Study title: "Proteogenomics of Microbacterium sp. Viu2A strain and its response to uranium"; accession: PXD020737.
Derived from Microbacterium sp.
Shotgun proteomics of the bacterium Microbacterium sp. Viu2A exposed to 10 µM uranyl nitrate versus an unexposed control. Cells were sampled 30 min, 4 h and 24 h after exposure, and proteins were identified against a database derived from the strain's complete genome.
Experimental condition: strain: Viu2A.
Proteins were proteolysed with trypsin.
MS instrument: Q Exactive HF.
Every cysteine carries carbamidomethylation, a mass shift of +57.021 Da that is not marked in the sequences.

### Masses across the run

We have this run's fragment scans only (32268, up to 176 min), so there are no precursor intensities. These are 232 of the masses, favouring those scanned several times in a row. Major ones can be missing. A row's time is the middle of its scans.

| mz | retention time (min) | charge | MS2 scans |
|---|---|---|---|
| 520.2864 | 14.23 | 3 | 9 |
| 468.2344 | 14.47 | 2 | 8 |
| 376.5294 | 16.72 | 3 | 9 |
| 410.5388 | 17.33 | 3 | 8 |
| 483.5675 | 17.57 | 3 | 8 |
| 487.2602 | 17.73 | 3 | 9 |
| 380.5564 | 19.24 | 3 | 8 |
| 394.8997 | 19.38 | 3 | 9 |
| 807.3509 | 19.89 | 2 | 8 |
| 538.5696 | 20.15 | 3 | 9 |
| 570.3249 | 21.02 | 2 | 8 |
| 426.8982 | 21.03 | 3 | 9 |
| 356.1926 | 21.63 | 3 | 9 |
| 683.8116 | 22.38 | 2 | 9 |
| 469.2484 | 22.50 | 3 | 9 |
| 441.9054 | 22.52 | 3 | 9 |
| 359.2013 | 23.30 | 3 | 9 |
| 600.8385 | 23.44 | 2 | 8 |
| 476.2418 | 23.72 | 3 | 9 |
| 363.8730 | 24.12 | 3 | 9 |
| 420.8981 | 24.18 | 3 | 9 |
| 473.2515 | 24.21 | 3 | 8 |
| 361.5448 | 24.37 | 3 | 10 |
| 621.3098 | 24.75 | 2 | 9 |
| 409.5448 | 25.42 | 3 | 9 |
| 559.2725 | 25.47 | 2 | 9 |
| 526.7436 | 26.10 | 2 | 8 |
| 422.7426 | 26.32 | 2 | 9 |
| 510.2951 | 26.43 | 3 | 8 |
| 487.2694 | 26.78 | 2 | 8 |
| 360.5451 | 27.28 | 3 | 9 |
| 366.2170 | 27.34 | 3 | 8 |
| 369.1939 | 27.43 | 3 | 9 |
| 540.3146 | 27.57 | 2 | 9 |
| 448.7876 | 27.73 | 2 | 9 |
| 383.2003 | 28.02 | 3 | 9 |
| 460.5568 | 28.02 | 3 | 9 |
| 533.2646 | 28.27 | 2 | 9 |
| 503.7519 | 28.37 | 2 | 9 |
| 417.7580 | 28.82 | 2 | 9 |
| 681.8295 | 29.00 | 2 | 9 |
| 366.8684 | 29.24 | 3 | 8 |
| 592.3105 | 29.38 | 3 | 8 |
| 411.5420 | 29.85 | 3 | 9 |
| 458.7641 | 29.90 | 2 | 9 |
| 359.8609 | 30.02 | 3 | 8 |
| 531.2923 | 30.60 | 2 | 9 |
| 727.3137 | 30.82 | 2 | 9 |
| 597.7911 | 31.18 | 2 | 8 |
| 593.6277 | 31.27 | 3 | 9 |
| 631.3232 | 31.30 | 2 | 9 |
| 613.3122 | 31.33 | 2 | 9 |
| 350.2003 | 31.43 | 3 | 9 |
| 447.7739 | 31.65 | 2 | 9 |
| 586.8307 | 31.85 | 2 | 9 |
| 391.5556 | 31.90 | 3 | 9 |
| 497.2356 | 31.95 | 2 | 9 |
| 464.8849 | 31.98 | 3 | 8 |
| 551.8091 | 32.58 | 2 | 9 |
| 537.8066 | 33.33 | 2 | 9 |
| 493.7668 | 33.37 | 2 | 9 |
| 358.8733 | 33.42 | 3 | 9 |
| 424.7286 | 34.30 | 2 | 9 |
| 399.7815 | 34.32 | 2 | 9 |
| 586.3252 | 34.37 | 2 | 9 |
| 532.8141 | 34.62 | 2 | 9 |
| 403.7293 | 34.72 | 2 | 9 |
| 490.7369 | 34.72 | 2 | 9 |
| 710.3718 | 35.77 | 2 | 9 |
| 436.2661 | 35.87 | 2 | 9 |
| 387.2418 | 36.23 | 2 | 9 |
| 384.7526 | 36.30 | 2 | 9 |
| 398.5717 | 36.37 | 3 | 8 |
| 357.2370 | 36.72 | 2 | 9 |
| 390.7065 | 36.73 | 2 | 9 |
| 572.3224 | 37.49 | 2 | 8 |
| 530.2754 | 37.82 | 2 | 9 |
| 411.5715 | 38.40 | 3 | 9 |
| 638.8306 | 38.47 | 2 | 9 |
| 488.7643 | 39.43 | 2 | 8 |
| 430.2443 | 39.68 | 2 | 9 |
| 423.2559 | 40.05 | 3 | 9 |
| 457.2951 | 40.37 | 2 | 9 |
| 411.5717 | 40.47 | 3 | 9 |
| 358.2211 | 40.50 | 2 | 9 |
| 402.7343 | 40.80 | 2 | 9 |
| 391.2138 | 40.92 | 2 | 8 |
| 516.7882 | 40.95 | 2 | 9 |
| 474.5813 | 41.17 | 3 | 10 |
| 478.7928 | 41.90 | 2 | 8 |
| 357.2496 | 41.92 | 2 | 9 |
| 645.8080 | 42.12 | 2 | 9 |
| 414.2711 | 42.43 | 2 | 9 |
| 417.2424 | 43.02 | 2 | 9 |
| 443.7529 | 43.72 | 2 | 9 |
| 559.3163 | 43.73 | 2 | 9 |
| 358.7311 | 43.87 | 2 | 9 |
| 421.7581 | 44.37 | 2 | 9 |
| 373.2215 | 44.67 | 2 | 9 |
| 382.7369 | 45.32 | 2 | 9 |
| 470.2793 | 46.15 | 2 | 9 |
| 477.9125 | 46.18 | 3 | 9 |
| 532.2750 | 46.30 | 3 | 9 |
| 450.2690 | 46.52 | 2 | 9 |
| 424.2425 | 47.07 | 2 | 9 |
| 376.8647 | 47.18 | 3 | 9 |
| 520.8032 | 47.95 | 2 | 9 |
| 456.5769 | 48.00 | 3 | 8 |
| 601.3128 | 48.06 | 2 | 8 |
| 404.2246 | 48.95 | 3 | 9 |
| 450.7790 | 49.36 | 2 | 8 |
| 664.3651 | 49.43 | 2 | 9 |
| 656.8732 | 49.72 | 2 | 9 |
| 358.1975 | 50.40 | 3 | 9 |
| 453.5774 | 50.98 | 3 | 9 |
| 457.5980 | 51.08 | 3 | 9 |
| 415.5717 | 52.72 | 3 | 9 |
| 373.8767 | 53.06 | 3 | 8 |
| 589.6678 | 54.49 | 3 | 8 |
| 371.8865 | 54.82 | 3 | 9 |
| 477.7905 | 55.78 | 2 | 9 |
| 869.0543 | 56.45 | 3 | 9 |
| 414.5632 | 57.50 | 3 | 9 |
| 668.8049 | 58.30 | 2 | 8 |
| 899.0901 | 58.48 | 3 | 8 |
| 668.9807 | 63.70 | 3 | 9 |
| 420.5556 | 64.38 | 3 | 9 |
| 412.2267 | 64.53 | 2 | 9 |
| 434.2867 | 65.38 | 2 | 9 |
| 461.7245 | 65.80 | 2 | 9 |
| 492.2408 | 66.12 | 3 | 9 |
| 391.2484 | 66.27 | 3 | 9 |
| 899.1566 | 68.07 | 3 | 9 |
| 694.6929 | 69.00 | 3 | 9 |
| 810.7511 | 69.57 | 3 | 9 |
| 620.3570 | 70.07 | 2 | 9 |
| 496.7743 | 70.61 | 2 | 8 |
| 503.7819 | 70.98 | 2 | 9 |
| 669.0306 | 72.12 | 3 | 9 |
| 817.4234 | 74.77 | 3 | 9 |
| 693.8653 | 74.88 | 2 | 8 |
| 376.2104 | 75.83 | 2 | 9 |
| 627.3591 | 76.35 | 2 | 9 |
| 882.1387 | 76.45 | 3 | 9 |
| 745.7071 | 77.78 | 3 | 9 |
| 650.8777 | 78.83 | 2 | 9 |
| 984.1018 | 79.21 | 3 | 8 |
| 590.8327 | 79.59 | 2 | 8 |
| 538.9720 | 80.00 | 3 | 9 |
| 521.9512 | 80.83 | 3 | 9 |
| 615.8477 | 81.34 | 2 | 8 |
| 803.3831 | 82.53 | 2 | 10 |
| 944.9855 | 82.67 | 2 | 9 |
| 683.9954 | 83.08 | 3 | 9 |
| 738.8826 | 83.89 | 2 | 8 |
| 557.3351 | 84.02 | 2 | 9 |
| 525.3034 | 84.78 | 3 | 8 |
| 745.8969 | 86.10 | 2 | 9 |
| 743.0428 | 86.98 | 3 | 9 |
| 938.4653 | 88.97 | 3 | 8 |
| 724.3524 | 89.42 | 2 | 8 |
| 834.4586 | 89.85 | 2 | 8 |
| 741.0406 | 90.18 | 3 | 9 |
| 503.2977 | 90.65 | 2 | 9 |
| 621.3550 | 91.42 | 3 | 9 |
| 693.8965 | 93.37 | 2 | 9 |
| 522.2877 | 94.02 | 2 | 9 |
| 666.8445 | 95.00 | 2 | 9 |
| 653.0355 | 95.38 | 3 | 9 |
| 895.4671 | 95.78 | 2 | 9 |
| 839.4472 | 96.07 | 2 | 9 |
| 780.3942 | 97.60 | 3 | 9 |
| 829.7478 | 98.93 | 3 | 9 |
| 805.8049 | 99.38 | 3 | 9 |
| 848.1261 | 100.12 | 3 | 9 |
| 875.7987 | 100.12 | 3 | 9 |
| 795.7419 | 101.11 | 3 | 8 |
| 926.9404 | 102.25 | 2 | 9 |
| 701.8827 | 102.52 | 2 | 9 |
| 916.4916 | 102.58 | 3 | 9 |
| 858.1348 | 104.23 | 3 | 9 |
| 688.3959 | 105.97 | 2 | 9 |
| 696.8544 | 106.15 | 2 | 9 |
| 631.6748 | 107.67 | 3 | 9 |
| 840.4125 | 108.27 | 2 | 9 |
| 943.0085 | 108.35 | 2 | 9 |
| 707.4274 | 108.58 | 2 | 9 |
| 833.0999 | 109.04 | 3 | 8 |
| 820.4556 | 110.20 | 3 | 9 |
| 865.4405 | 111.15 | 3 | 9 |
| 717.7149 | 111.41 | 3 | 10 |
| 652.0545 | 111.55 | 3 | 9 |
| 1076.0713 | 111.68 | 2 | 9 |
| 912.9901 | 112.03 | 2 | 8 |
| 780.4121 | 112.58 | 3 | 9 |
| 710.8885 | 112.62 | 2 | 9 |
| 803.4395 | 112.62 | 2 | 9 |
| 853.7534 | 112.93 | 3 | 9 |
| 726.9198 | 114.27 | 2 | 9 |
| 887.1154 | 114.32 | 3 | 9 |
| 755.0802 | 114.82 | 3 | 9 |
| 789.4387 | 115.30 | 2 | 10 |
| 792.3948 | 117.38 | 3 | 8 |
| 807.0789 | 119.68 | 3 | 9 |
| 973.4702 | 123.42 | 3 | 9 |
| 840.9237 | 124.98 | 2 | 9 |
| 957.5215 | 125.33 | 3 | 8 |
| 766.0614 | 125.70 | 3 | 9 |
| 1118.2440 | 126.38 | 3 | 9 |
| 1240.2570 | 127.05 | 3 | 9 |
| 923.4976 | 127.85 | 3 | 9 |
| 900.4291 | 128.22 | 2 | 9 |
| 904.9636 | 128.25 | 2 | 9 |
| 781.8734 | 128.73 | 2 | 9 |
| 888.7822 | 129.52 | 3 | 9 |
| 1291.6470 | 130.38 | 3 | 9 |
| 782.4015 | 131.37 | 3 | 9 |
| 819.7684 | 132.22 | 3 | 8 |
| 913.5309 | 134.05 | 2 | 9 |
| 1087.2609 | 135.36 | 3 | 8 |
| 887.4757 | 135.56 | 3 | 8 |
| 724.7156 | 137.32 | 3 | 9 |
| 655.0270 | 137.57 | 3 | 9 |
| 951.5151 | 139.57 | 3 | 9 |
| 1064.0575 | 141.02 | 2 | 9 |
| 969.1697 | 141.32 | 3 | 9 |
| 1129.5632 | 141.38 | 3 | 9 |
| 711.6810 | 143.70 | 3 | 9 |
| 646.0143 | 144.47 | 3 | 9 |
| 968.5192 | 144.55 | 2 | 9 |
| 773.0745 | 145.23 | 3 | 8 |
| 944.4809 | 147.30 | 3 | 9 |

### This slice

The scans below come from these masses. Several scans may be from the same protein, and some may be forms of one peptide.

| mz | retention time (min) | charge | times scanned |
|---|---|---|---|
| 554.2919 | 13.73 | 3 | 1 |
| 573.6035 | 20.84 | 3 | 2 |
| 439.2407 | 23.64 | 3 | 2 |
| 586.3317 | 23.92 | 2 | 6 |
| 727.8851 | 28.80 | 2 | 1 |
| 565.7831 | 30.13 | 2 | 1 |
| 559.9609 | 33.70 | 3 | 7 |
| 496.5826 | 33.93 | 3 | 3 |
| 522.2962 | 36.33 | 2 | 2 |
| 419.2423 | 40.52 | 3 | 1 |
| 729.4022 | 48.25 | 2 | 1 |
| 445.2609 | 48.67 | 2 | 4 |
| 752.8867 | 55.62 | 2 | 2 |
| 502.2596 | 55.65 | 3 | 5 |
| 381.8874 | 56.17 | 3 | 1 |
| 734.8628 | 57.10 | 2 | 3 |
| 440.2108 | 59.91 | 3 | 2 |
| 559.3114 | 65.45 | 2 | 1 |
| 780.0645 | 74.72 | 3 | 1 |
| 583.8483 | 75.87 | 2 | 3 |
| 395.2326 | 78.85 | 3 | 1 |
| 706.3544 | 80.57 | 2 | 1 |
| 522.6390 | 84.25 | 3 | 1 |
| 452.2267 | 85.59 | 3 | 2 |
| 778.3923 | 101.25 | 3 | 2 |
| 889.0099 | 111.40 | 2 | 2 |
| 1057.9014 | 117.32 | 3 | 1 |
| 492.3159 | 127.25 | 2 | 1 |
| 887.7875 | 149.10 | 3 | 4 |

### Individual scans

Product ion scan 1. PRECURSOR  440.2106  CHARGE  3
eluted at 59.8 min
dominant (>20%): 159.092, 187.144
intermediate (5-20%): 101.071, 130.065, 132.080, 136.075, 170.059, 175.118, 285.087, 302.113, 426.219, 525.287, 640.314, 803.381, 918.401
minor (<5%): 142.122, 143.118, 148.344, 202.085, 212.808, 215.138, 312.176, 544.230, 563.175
Peak annotations:
175.118	y1 +R
312.176	y2 +H
426.219	y3 +N
525.287	y4 +V
640.314	y5 +D
803.381	y6 +Y
918.401	y7 +D
215.138	b2 +TL
544.230	y8-NH3(2+)
187.144	a2
302.113	internal WD
136.075	immonium Y
159.092	immonium W
Leading candidate: TLWDYDVNHR, 99%
Protein: CDP-glycerol glycerophosphotransferase family protein (NMQ05_11555, A0ACD4B2J5, Microbacterium maritypicum)

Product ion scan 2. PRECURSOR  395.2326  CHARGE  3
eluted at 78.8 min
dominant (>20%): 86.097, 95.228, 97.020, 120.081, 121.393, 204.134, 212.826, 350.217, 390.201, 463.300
Peak annotations:
204.134	y2 +GK
390.201	y4 +GE
350.217	b3 +HLV
463.300	b4 +L
86.097	immonium L/I
120.081	immonium F
Leading candidate: HLVLLAFGEGK, 90%
Protein: Glucosamine-6-phosphate deaminase (nagB, A0ACD4B915, Microbacterium maritypicum)

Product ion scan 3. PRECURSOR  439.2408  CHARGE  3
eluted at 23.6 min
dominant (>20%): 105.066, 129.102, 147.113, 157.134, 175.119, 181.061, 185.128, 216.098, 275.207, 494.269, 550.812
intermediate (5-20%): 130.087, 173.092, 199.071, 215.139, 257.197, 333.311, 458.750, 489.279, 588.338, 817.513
Peak annotations:
175.119	y1 +R
489.279	y4 +SQV
458.750	y8(2+)
494.269	y9(2+) +A
550.812	y10(2+) +L
216.098	b2 +SQ
199.071	b2-NH3
Leading candidate: SQLAGRDVSQVR, 99%
Protein: Glucosamine-6-phosphate deaminase (nagB, A0ACD4B915, Microbacterium maritypicum)

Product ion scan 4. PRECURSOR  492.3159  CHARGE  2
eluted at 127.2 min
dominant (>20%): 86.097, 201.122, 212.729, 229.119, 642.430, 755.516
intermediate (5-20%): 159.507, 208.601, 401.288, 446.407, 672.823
Peak annotations:
401.288	y3 +LLR
642.430	y5 +QL
755.516	y6 +L
229.119	b2 +DI
201.122	a2
86.097	immonium L/I
Leading candidate: DILQLLLR, 90%
Protein: HTH arsR-type domain-containing protein (MLI01_20810, A0A4Y4B6D7, Microbacterium maritypicum)

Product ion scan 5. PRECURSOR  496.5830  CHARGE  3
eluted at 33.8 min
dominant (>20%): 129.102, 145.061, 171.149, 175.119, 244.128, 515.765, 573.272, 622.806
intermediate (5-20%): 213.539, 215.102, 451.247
Peak annotations:
175.119	y1 +R
451.247	y8(2+)
515.765	y9(2+) +E
573.272	y10(2+) +D
622.806	y11(2+) +V
145.061	b2 +SG
244.128	b3 +V
215.102	internal VD
Leading candidate: SGVVDEAYGAAHRR, 90%
Protein: CDP-glycerol glycerophosphotransferase family protein (NMQ05_11555, A0ACD4B2J5, Microbacterium maritypicum)

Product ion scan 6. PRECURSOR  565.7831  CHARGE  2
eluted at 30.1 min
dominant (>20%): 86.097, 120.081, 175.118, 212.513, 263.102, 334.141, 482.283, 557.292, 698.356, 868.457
Peak annotations:
175.118	y1 +R
482.283	y4 +HAV
698.356	y6 +TD
868.457	y8 +AV
263.102	b2 +FD
334.141	b3 +A
120.081	immonium F
Leading candidate: FDAVTDHAVR, 99%
Protein: Histidinol dehydrogenase (hisD, A0AAD3X611, Microbacterium maritypicum)

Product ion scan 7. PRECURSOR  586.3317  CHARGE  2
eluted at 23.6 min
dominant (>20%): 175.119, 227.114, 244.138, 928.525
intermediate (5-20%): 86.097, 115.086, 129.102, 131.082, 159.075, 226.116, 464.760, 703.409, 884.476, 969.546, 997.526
Peak annotations:
175.119	y1 +R
703.409	y6
928.525	y8 +PQ
464.760	y8(2+)
244.138	b2 +SR
884.476	b8
997.526	b9 +I
227.114	b2-NH3
969.546	a9
86.097	immonium L/I
Leading candidate: SRPQISNTIR, 90%
Protein: Chromosome partitioning protein ParB (parB, A0A4Y4B4S4, Microbacterium maritypicum)

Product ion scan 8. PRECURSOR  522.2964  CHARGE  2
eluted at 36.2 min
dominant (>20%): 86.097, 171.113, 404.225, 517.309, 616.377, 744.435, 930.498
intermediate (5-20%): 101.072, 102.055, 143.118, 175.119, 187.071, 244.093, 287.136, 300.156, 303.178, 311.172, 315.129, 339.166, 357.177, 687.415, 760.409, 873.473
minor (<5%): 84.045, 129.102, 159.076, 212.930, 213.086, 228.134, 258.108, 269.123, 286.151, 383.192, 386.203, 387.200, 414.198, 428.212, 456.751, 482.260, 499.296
Peak annotations:
175.119	y1 +R
303.178	y2 +Q
404.225	y3 +T
517.309	y4 +I
616.377	y5 +V
687.415	y6 +A
744.435	y7 +G
873.473	y8 +E
930.498	y9 +G
171.113	b2 +IG
300.156	b3 +E
357.177	b4 +G
428.212	b5 +A
286.151	y2-NH3
387.200	y3-NH3
499.296	y4-H2O
456.751	y9-H2O(2+)
339.166	b4-H2O
143.118	a2
159.076	internal GE-CO
187.071	internal GE
228.134	internal GAV
244.093	internal GEG
258.108	internal EGA
315.129	internal GEGA
84.045	immonium E-H2O
86.097	immonium L/I
101.072	immonium Q
102.055	immonium E
Leading candidate: IGEGAVITQR, 99%
Protein: Histidinol dehydrogenase (hisD, A0AAD3X611, Microbacterium maritypicum)

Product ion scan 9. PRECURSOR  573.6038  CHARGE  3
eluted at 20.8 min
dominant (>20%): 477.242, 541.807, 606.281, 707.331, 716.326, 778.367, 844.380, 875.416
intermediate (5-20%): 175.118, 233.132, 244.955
Peak annotations:
175.118	y1 +R
477.242	y4 +SQS
606.281	y5 +E
707.331	y6 +T
778.367	y7 +A
875.416	y8 +P
716.326	b6
844.380	b7 +Q
Leading candidate: DSERLDQPATESQSR, 99%
Protein: 16S rRNA (Guanine(966)-N(2))-methyltransferase RsmD (rsmD, A0ACD4B1N5, Microbacterium maritypicum)

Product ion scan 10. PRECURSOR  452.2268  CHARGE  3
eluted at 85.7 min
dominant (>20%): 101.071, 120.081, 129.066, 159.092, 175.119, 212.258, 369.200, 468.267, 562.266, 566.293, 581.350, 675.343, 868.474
Peak annotations:
175.119	y1 +R
369.200	y3 +GH
468.267	y4 +V
581.350	y5 +L
868.474	y7 +TW
129.066	b2 +GA
101.071	a2
159.092	immonium W
Leading candidate: GADGWTWLVGHR, 99%
Protein: Metal-dependent hydrolase (F6W70_06660, A0AAD3X4S2, Microbacterium maritypicum)

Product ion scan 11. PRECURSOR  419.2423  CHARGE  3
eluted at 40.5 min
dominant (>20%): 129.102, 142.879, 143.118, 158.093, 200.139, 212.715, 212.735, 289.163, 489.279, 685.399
Peak annotations:
289.163	y3 +GGR
489.279	y5 +SI
685.399	y7 +PV
158.093	a2
Leading candidate: NASGKLPVSIGGR, 90%
Protein: Alanine racemase (alr_2, A0A4Y4B844, Microbacterium maritypicum)

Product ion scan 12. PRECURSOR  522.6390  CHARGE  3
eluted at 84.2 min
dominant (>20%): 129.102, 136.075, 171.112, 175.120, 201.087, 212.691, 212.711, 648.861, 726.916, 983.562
Peak annotations:
175.120	y1 +R
983.562	y8
648.861	y11(2+) +AEI
726.916	y13(2+) +GV
171.112	b2 +IG
201.087	internal AE
Leading candidate: IGVAEIPEALELRR, 90%
Protein: Alanine racemase (alr_2, A0A4Y4B844, Microbacterium maritypicum)

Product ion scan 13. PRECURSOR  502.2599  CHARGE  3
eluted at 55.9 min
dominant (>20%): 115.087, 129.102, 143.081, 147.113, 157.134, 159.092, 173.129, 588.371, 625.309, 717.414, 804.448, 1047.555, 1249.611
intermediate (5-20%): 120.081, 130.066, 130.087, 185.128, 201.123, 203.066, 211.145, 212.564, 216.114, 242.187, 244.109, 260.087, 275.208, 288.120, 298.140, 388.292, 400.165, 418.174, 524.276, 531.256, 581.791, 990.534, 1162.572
Peak annotations:
1249.611	y11
625.309	y11(2+)
143.081	b2 +AA
1047.555	b10
115.087	a2
288.120	internal TAD
120.081	immonium F
Leading candidate: AAIEEAFTLTADPR, 60%; something unlisted, 40%
Protein: GTP 3',8-cyclase (moaA, A0A147FBC0, Microbacterium testaceum), if the peptide is right

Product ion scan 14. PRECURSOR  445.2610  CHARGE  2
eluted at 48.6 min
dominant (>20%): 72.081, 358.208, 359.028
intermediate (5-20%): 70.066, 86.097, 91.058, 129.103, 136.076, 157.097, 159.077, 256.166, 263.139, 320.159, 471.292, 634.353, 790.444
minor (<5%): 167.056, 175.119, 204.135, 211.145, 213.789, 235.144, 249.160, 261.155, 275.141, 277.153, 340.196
Peak annotations:
204.135	y2 +GK
261.155	y3 +G
358.208	y4 +P
471.292	y5 +I
634.353	y6 +Y
790.444	y8 +GV
157.097	b2 +VG
256.166	b3 +V
340.196	y4-H2O
129.103	a2
211.145	internal IP
235.144	internal VY-CO
249.160	internal YI-CO
263.139	internal VY
277.153	internal YI
320.159	internal GVY
70.066	immonium P
72.081	immonium V
86.097	immonium L/I
136.076	immonium Y
Leading candidate: VGVYIPGGK, 99%
Protein: Histidinol dehydrogenase (hisD, A0AAD3X611, Microbacterium maritypicum)

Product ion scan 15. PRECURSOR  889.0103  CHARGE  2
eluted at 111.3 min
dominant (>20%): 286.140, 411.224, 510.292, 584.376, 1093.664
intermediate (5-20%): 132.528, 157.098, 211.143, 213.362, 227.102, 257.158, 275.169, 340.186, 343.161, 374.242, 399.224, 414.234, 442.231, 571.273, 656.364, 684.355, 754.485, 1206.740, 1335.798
Peak annotations:
275.169	y2 +QK
374.242	y3 +V
584.376	y5 +PI
754.485	y7 +AV
1093.664	y10 +PLE
1206.740	y11 +L
1335.798	y12 +E
286.140	b3 +GDL
343.161	b4 +G
442.231	b5 +V
571.273	b6 +E
684.355	b7 +L
414.234	a5
656.364	a7
157.098	internal GV
211.143	internal LP
340.186	internal ELP
399.224	internal LGVE
411.224	internal PLEA
510.292	internal PLEAV
Leading candidate: GDLGVELPLEAVPIVQK, 99%
Protein: Pyruvate kinase (pyk, A0AAD4A091, Microbacterium maritypicum)

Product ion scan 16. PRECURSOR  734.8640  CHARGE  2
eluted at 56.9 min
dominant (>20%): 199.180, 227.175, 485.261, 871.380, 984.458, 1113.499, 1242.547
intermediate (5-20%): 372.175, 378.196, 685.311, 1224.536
Peak annotations:
378.196	y4
685.311	y7 +SGY
871.380	y9 +GE
984.458	y10 +I
1113.499	y11 +E
1242.547	y12 +E
227.175	b2 +IL
485.261	b4 +EE
1224.536	y12-H2O
199.180	a2
372.175	internal LEE
Leading candidate: ILEEIGESGYGSSK, 90%
Protein: Chromosome partitioning protein ParB (parB, A0A4Y4B4S4, Microbacterium maritypicum)

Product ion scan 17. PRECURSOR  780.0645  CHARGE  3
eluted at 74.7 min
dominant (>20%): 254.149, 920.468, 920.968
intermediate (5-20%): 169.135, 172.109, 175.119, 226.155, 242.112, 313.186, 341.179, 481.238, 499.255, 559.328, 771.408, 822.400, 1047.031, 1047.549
Peak annotations:
175.119	y1 +R
559.328	y4 +VER
771.408	y6 +PD
822.400	y15(2+)
920.468	y17(2+) +PV
1047.031	y20(2+) +PGV
499.255	b6
481.238	b6-H2O
242.112	internal SPG
254.149	internal PGV
341.179	internal SPGV
Leading candidate: SASPGVPVGVTTGAWAEPDVERR, 90%
Protein: 3-keto-5-aminohexanoate cleavage protein (F6W70_15805, A0AAD3ZXN5, Microbacterium maritypicum)

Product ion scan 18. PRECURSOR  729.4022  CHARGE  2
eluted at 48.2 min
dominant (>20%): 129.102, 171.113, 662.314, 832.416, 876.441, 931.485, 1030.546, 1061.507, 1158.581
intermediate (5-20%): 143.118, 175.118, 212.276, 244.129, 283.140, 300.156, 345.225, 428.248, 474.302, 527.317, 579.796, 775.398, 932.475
Peak annotations:
175.118	y1 +R
474.302	y4 +LSV
832.416	y7 +NED
931.485	y8 +V
1030.546	y9 +V
300.156	b3 +LAD
428.248	b4 +K
527.317	b5 +V
244.129	internal DK
Leading candidate: LADKVVNEDLSVR, 99%
Protein: Chromosome partitioning protein ParB (parB, A0A4Y4B4S4, Microbacterium maritypicum)

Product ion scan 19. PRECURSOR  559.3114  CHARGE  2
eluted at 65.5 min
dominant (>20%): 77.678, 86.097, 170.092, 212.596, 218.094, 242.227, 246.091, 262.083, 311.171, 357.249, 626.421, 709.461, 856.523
Peak annotations:
357.249	y3 +PLK
626.421	y6 +VVA
856.523	y8 +VM
262.083	b2 +NM(ox)
86.097	immonium L/I
Leading candidate: NM(ox)VMVVAPLK, 50%; NMVM(ox)VVAPLK, 40%
Protein: Translation initiation factor IF-3 (infC, A0AAD3X251, Microbacterium maritypicum)

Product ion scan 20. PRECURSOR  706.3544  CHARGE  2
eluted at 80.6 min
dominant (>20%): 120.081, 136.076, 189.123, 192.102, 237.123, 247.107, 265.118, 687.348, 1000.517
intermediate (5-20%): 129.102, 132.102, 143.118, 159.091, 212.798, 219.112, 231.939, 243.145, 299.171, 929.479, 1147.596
Peak annotations:
132.102	y1 +I
189.123	y2 +G
687.348	y6
929.479	y8 +NK
1000.517	y9 +A
1147.596	y10 +F
265.118	b2 +YT
299.171	y3-H2O
247.107	b2-H2O
237.123	a2
219.112	internal FA
243.145	internal NK
120.081	immonium F
136.076	immonium Y
159.091	immonium W
Leading candidate: YTFANKPSWQGI, 99%
Protein: Glucosamine-6-phosphate deaminase (nagB, A0ACD4B915, Microbacterium maritypicum)

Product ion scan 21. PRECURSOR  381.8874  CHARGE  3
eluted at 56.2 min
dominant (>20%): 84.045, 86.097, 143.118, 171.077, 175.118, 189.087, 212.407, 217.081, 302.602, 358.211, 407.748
Peak annotations:
175.118	y1 +R
358.211	y6(2+)
407.748	y7(2+) +V
217.081	b2 +TD
189.087	a2
84.045	immonium E-H2O
86.097	immonium L/I
Leading candidate: TDIVAEALRR, 90%
Protein: HAD hydrolase-like protein (F6W70_16595, A0AAD3WZJ7, Microbacterium maritypicum)

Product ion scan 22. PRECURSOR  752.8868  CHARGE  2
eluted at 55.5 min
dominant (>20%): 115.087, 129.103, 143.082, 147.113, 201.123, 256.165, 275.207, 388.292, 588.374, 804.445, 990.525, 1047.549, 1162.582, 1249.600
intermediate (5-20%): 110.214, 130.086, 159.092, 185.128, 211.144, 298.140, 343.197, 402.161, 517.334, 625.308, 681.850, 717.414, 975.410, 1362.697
Peak annotations:
1249.600	y11
625.308	y11(2+)
1362.697	y12 +I
681.850	y12(2+)
143.082	b2 +AA
256.165	b3 +I
1047.549	b10
115.087	a2
185.128	internal AI
Leading candidate: AAIEEAFTLTADPR, 60%; something unlisted, 40%
Protein: GTP 3',8-cyclase (moaA, A0A147FBC0, Microbacterium testaceum), if the peptide is right

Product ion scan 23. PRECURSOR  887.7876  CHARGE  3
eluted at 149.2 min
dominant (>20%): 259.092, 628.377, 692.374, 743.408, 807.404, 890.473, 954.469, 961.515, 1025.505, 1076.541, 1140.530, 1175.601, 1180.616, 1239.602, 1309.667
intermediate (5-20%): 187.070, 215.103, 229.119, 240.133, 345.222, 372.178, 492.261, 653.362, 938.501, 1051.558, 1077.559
Peak annotations:
345.222	y3 +VAR
492.261	y4 +M(ox)
692.374	y6 +SI
807.404	y7 +D
954.469	y8 +F
1025.505	y9 +A
1140.530	y10 +D
1239.602	y11 +V
229.119	b2 +VE
653.362	b6
938.501	b9 +VDA
1051.558	b10 +L
1180.616	b11 +E
1309.667	b12 +E
628.377	y6-CH4SO
743.408	y7-CH4SO
890.473	y8-CH4SO
1175.601	y11-CH4SO
1076.541	b20-H2O(2+)
187.070	internal DA
215.103	internal VD
259.092	internal EE
372.178	internal LEE
Leading candidate: VEKPQAVDALEEIVDAFDSIM(ox)VAR, 99%
Protein: Pyruvate kinase (pyk, A0AAD4A091, Microbacterium maritypicum)

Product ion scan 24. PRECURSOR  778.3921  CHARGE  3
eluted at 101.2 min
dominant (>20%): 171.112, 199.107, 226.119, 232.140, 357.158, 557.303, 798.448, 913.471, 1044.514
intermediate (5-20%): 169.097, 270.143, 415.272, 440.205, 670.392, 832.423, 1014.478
Peak annotations:
232.140	y2 +GR
557.303	y5 +PLD
670.392	y6 +L
798.448	y7 +Q
913.471	y8 +D
1044.514	y9 +M
199.107	b2 +TP
270.143	b3 +A
1014.478	b11
171.112	a2
169.097	internal PA
226.119	internal PAG
357.158	internal PAGM
Leading candidate: TPAGMVLATGDFKMDQLPLDGR, 90%
Protein: Ribonuclease J (rnj, A0A4Y4BDZ1, Microbacterium maritypicum)

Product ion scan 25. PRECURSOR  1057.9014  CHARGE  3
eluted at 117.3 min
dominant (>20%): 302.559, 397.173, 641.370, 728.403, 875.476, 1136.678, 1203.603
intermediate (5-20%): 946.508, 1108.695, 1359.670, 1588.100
Peak annotations:
641.370	y6
728.403	y7 +S
875.476	y8 +F
946.508	y9 +A
1203.603	y12 +AAD
1136.678	b11
Leading candidate: QAIGRGDLIVIPTDTVYGVAADAFSPAAVQR, 60%; something unlisted, 40%
Protein: L-threonylcarbamoyladenylate synthase (NMQ05_10765, A0ACD4B1X4, Microbacterium maritypicum), if the peptide is right

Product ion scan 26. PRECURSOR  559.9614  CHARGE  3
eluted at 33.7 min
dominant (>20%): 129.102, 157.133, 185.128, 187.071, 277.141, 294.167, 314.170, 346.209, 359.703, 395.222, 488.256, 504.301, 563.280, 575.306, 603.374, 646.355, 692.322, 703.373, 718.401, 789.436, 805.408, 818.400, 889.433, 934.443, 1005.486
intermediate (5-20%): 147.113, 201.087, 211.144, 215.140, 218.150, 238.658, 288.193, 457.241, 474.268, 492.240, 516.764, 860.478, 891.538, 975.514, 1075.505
Peak annotations:
147.113	y1 +K
218.150	y2 +A
346.209	y4 +GA
474.268	y5 +Q
646.355	y7 +AT
703.373	y8 +G
818.400	y9 +D
889.433	y10 +A
1075.505	y12 +DA
294.167	b2 +HR
504.301	b4 +PL
603.374	b5 +V
718.401	b6 +D
359.703	b6(2+)
789.436	b7 +A
395.222	b7(2+)
860.478	b8 +A
488.256	b9(2+) +D
516.764	b10(2+) +G
129.102	y1-H2O
457.241	y5-NH3
277.141	b2-NH3
187.071	internal DA
211.144	internal PL
Leading candidate: HRPLVDAADGATQGAAK, 99%
Protein: Serine--tRNA ligase (serS, A0A4Y4B7L3, Microbacterium maritypicum)

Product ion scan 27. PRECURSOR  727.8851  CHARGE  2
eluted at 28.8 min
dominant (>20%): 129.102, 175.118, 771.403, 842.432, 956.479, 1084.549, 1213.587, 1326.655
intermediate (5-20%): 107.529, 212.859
Peak annotations:
175.118	y1 +R
771.403	y6
842.432	y7 +A
956.479	y8 +N
1084.549	y9 +Q
1213.587	y10 +E
1326.655	y11 +L
Leading candidate: KLEQNAPQELER, 99%
Protein: TPM domain-containing protein (PWF71_10320, A0AAJ5V928, Microbacterium maritypicum)

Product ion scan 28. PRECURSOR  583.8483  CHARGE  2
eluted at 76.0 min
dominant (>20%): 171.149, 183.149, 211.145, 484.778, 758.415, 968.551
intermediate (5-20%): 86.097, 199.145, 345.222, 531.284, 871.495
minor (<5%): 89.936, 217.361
Peak annotations:
345.222	y3 +IGR
531.284	y5 +GE
758.415	y8 +GGL
871.495	y9 +I
968.551	y10 +P
484.778	y10(2+)
199.145	b2 +VV
171.149	a2
183.149	internal PI-CO
211.145	internal PI
86.097	immonium L/I
Leading candidate: VVPIGGLGEIGR, 90%
Protein: Ribonuclease J (rnj, A0A4Y4BDZ1, Microbacterium maritypicum)

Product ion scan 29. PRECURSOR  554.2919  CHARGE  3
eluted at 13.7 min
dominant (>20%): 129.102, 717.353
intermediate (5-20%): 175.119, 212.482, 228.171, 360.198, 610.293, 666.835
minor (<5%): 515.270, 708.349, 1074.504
Peak annotations:
175.119	y1 +R
360.198	y3 +NA
610.293	y10(2+)
666.835	y11(2+) +L
717.353	y12(2+) +T
228.171	b2 +VK
708.349	b12(2+)
Leading candidate: VKTLTEQTREDNAR, 90%
Protein: Glucosamine-6-phosphate deaminase (nagB, A0ACD4B915, Microbacterium maritypicum)

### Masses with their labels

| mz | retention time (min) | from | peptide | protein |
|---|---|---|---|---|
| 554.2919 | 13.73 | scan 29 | VKTLTEQTREDNAR | nagB |
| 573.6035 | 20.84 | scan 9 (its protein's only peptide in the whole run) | DSERLDQPATESQSR | rsmD (rests on one peptide) |
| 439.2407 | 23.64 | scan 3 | SQLAGRDVSQVR | nagB |
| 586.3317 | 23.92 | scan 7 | SRPQISNTIR | parB |
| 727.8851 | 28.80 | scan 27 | KLEQNAPQELER | TPM domain-containing protein (A0AAJ5V928) |
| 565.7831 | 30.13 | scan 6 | FDAVTDHAVR | hisD |
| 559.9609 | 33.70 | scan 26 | HRPLVDAADGATQGAAK | serS |
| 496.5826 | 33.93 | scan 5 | SGVVDEAYGAAHRR | CDP-glycerol glycerophosphotransferase family protein (A0ACD4B2J5) |
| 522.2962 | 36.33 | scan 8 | IGEGAVITQR | hisD |
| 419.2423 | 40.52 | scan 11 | NASGKLPVSIGGR | Alanine racemase (A0A4Y4B844) |
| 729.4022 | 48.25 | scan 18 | LADKVVNEDLSVR | parB |
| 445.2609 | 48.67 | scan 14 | VGVYIPGGK | hisD |
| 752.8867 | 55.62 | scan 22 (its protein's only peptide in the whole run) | AAIEEAFTLTADPR (uncertain) | moaA, if the peptide is right (rests on one peptide) |
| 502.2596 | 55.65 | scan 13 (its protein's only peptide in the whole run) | AAIEEAFTLTADPR (uncertain) | moaA, if the peptide is right (rests on one peptide) |
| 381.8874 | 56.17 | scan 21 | TDIVAEALRR | HAD hydrolase-like protein (A0AAD3WZJ7) |
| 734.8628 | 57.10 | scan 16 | ILEEIGESGYGSSK | parB |
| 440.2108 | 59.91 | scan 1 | TLWDYDVNHR | CDP-glycerol glycerophosphotransferase family protein (A0ACD4B2J5) |
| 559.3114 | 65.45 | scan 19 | NM(ox)VMVVAPLK (site uncertain) | infC |
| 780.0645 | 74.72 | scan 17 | SASPGVPVGVTTGAWAEPDVERR | 3-keto-5-aminohexanoate cleavage protein (A0AAD3ZXN5) |
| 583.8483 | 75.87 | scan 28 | VVPIGGLGEIGR | rnj |
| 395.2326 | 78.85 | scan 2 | HLVLLAFGEGK | nagB |
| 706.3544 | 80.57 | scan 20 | YTFANKPSWQGI | nagB |
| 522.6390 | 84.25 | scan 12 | IGVAEIPEALELRR | Alanine racemase (A0A4Y4B844) |
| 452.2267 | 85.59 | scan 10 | GADGWTWLVGHR | Metal-dependent hydrolase (A0AAD3X4S2) |
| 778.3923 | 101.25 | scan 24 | TPAGMVLATGDFKMDQLPLDGR | rnj |
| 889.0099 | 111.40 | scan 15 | GDLGVELPLEAVPIVQK | pyk |
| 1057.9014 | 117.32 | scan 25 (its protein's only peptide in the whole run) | QAIGRGDLIVIPTDTVYGVAADAFSPAAVQR (uncertain) | L-threonylcarbamoyladenylate synthase (A0ACD4B1X4), if the peptide is right (rests on one peptide) |
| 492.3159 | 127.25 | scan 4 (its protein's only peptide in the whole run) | DILQLLLR | HTH arsR-type domain-containing protein (A0A4Y4B6D7) (rests on one peptide) |
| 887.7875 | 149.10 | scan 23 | VEKPQAVDALEEIVDAFDSIM(ox)VAR | pyk |

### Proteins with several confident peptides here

- Scans 1 and 5: 2 peptides of CDP-glycerol glycerophosphotransferase family protein (NMQ05_11555, A0ACD4B2J5, Microbacterium maritypicum). These scans cover residues 174-183 and 254-267 of its 427 residues.
- Scans 2, 3, 20 and 29: 4 peptides of Glucosamine-6-phosphate deaminase (nagB, A0ACD4B915, Microbacterium maritypicum). These scans cover residues 50-61, 153-166, 191-201 and 248-259 of its 259 residues.
- Scans 6, 8 and 14: 3 peptides of Histidinol dehydrogenase (hisD, A0AAD3X611, Microbacterium maritypicum). These scans cover residues 56-65, 109-118 and 125-133 of its 434 residues.
- Scans 7, 16 and 18: 3 peptides of Chromosome partitioning protein ParB (parB, A0A4Y4B4S4, Microbacterium maritypicum). These scans cover residues 186-195, 232-244 and 310-323 of its 323 residues.
- Scans 11 and 12: 2 peptides of Alanine racemase (alr_2, A0A4Y4B844, Microbacterium maritypicum). These scans cover residues 58-71 and 288-300 of its 368 residues.
- Scans 15 and 23: 2 peptides of Pyruvate kinase (pyk, A0AAD4A091, Microbacterium maritypicum). These scans cover residues 218-258 of its 482 residues.
- Scans 24 and 28: 2 peptides of Ribonuclease J (rnj, A0A4Y4BDZ1, Microbacterium maritypicum). These scans cover residues 18-29 and 160-181 of its 558 residues.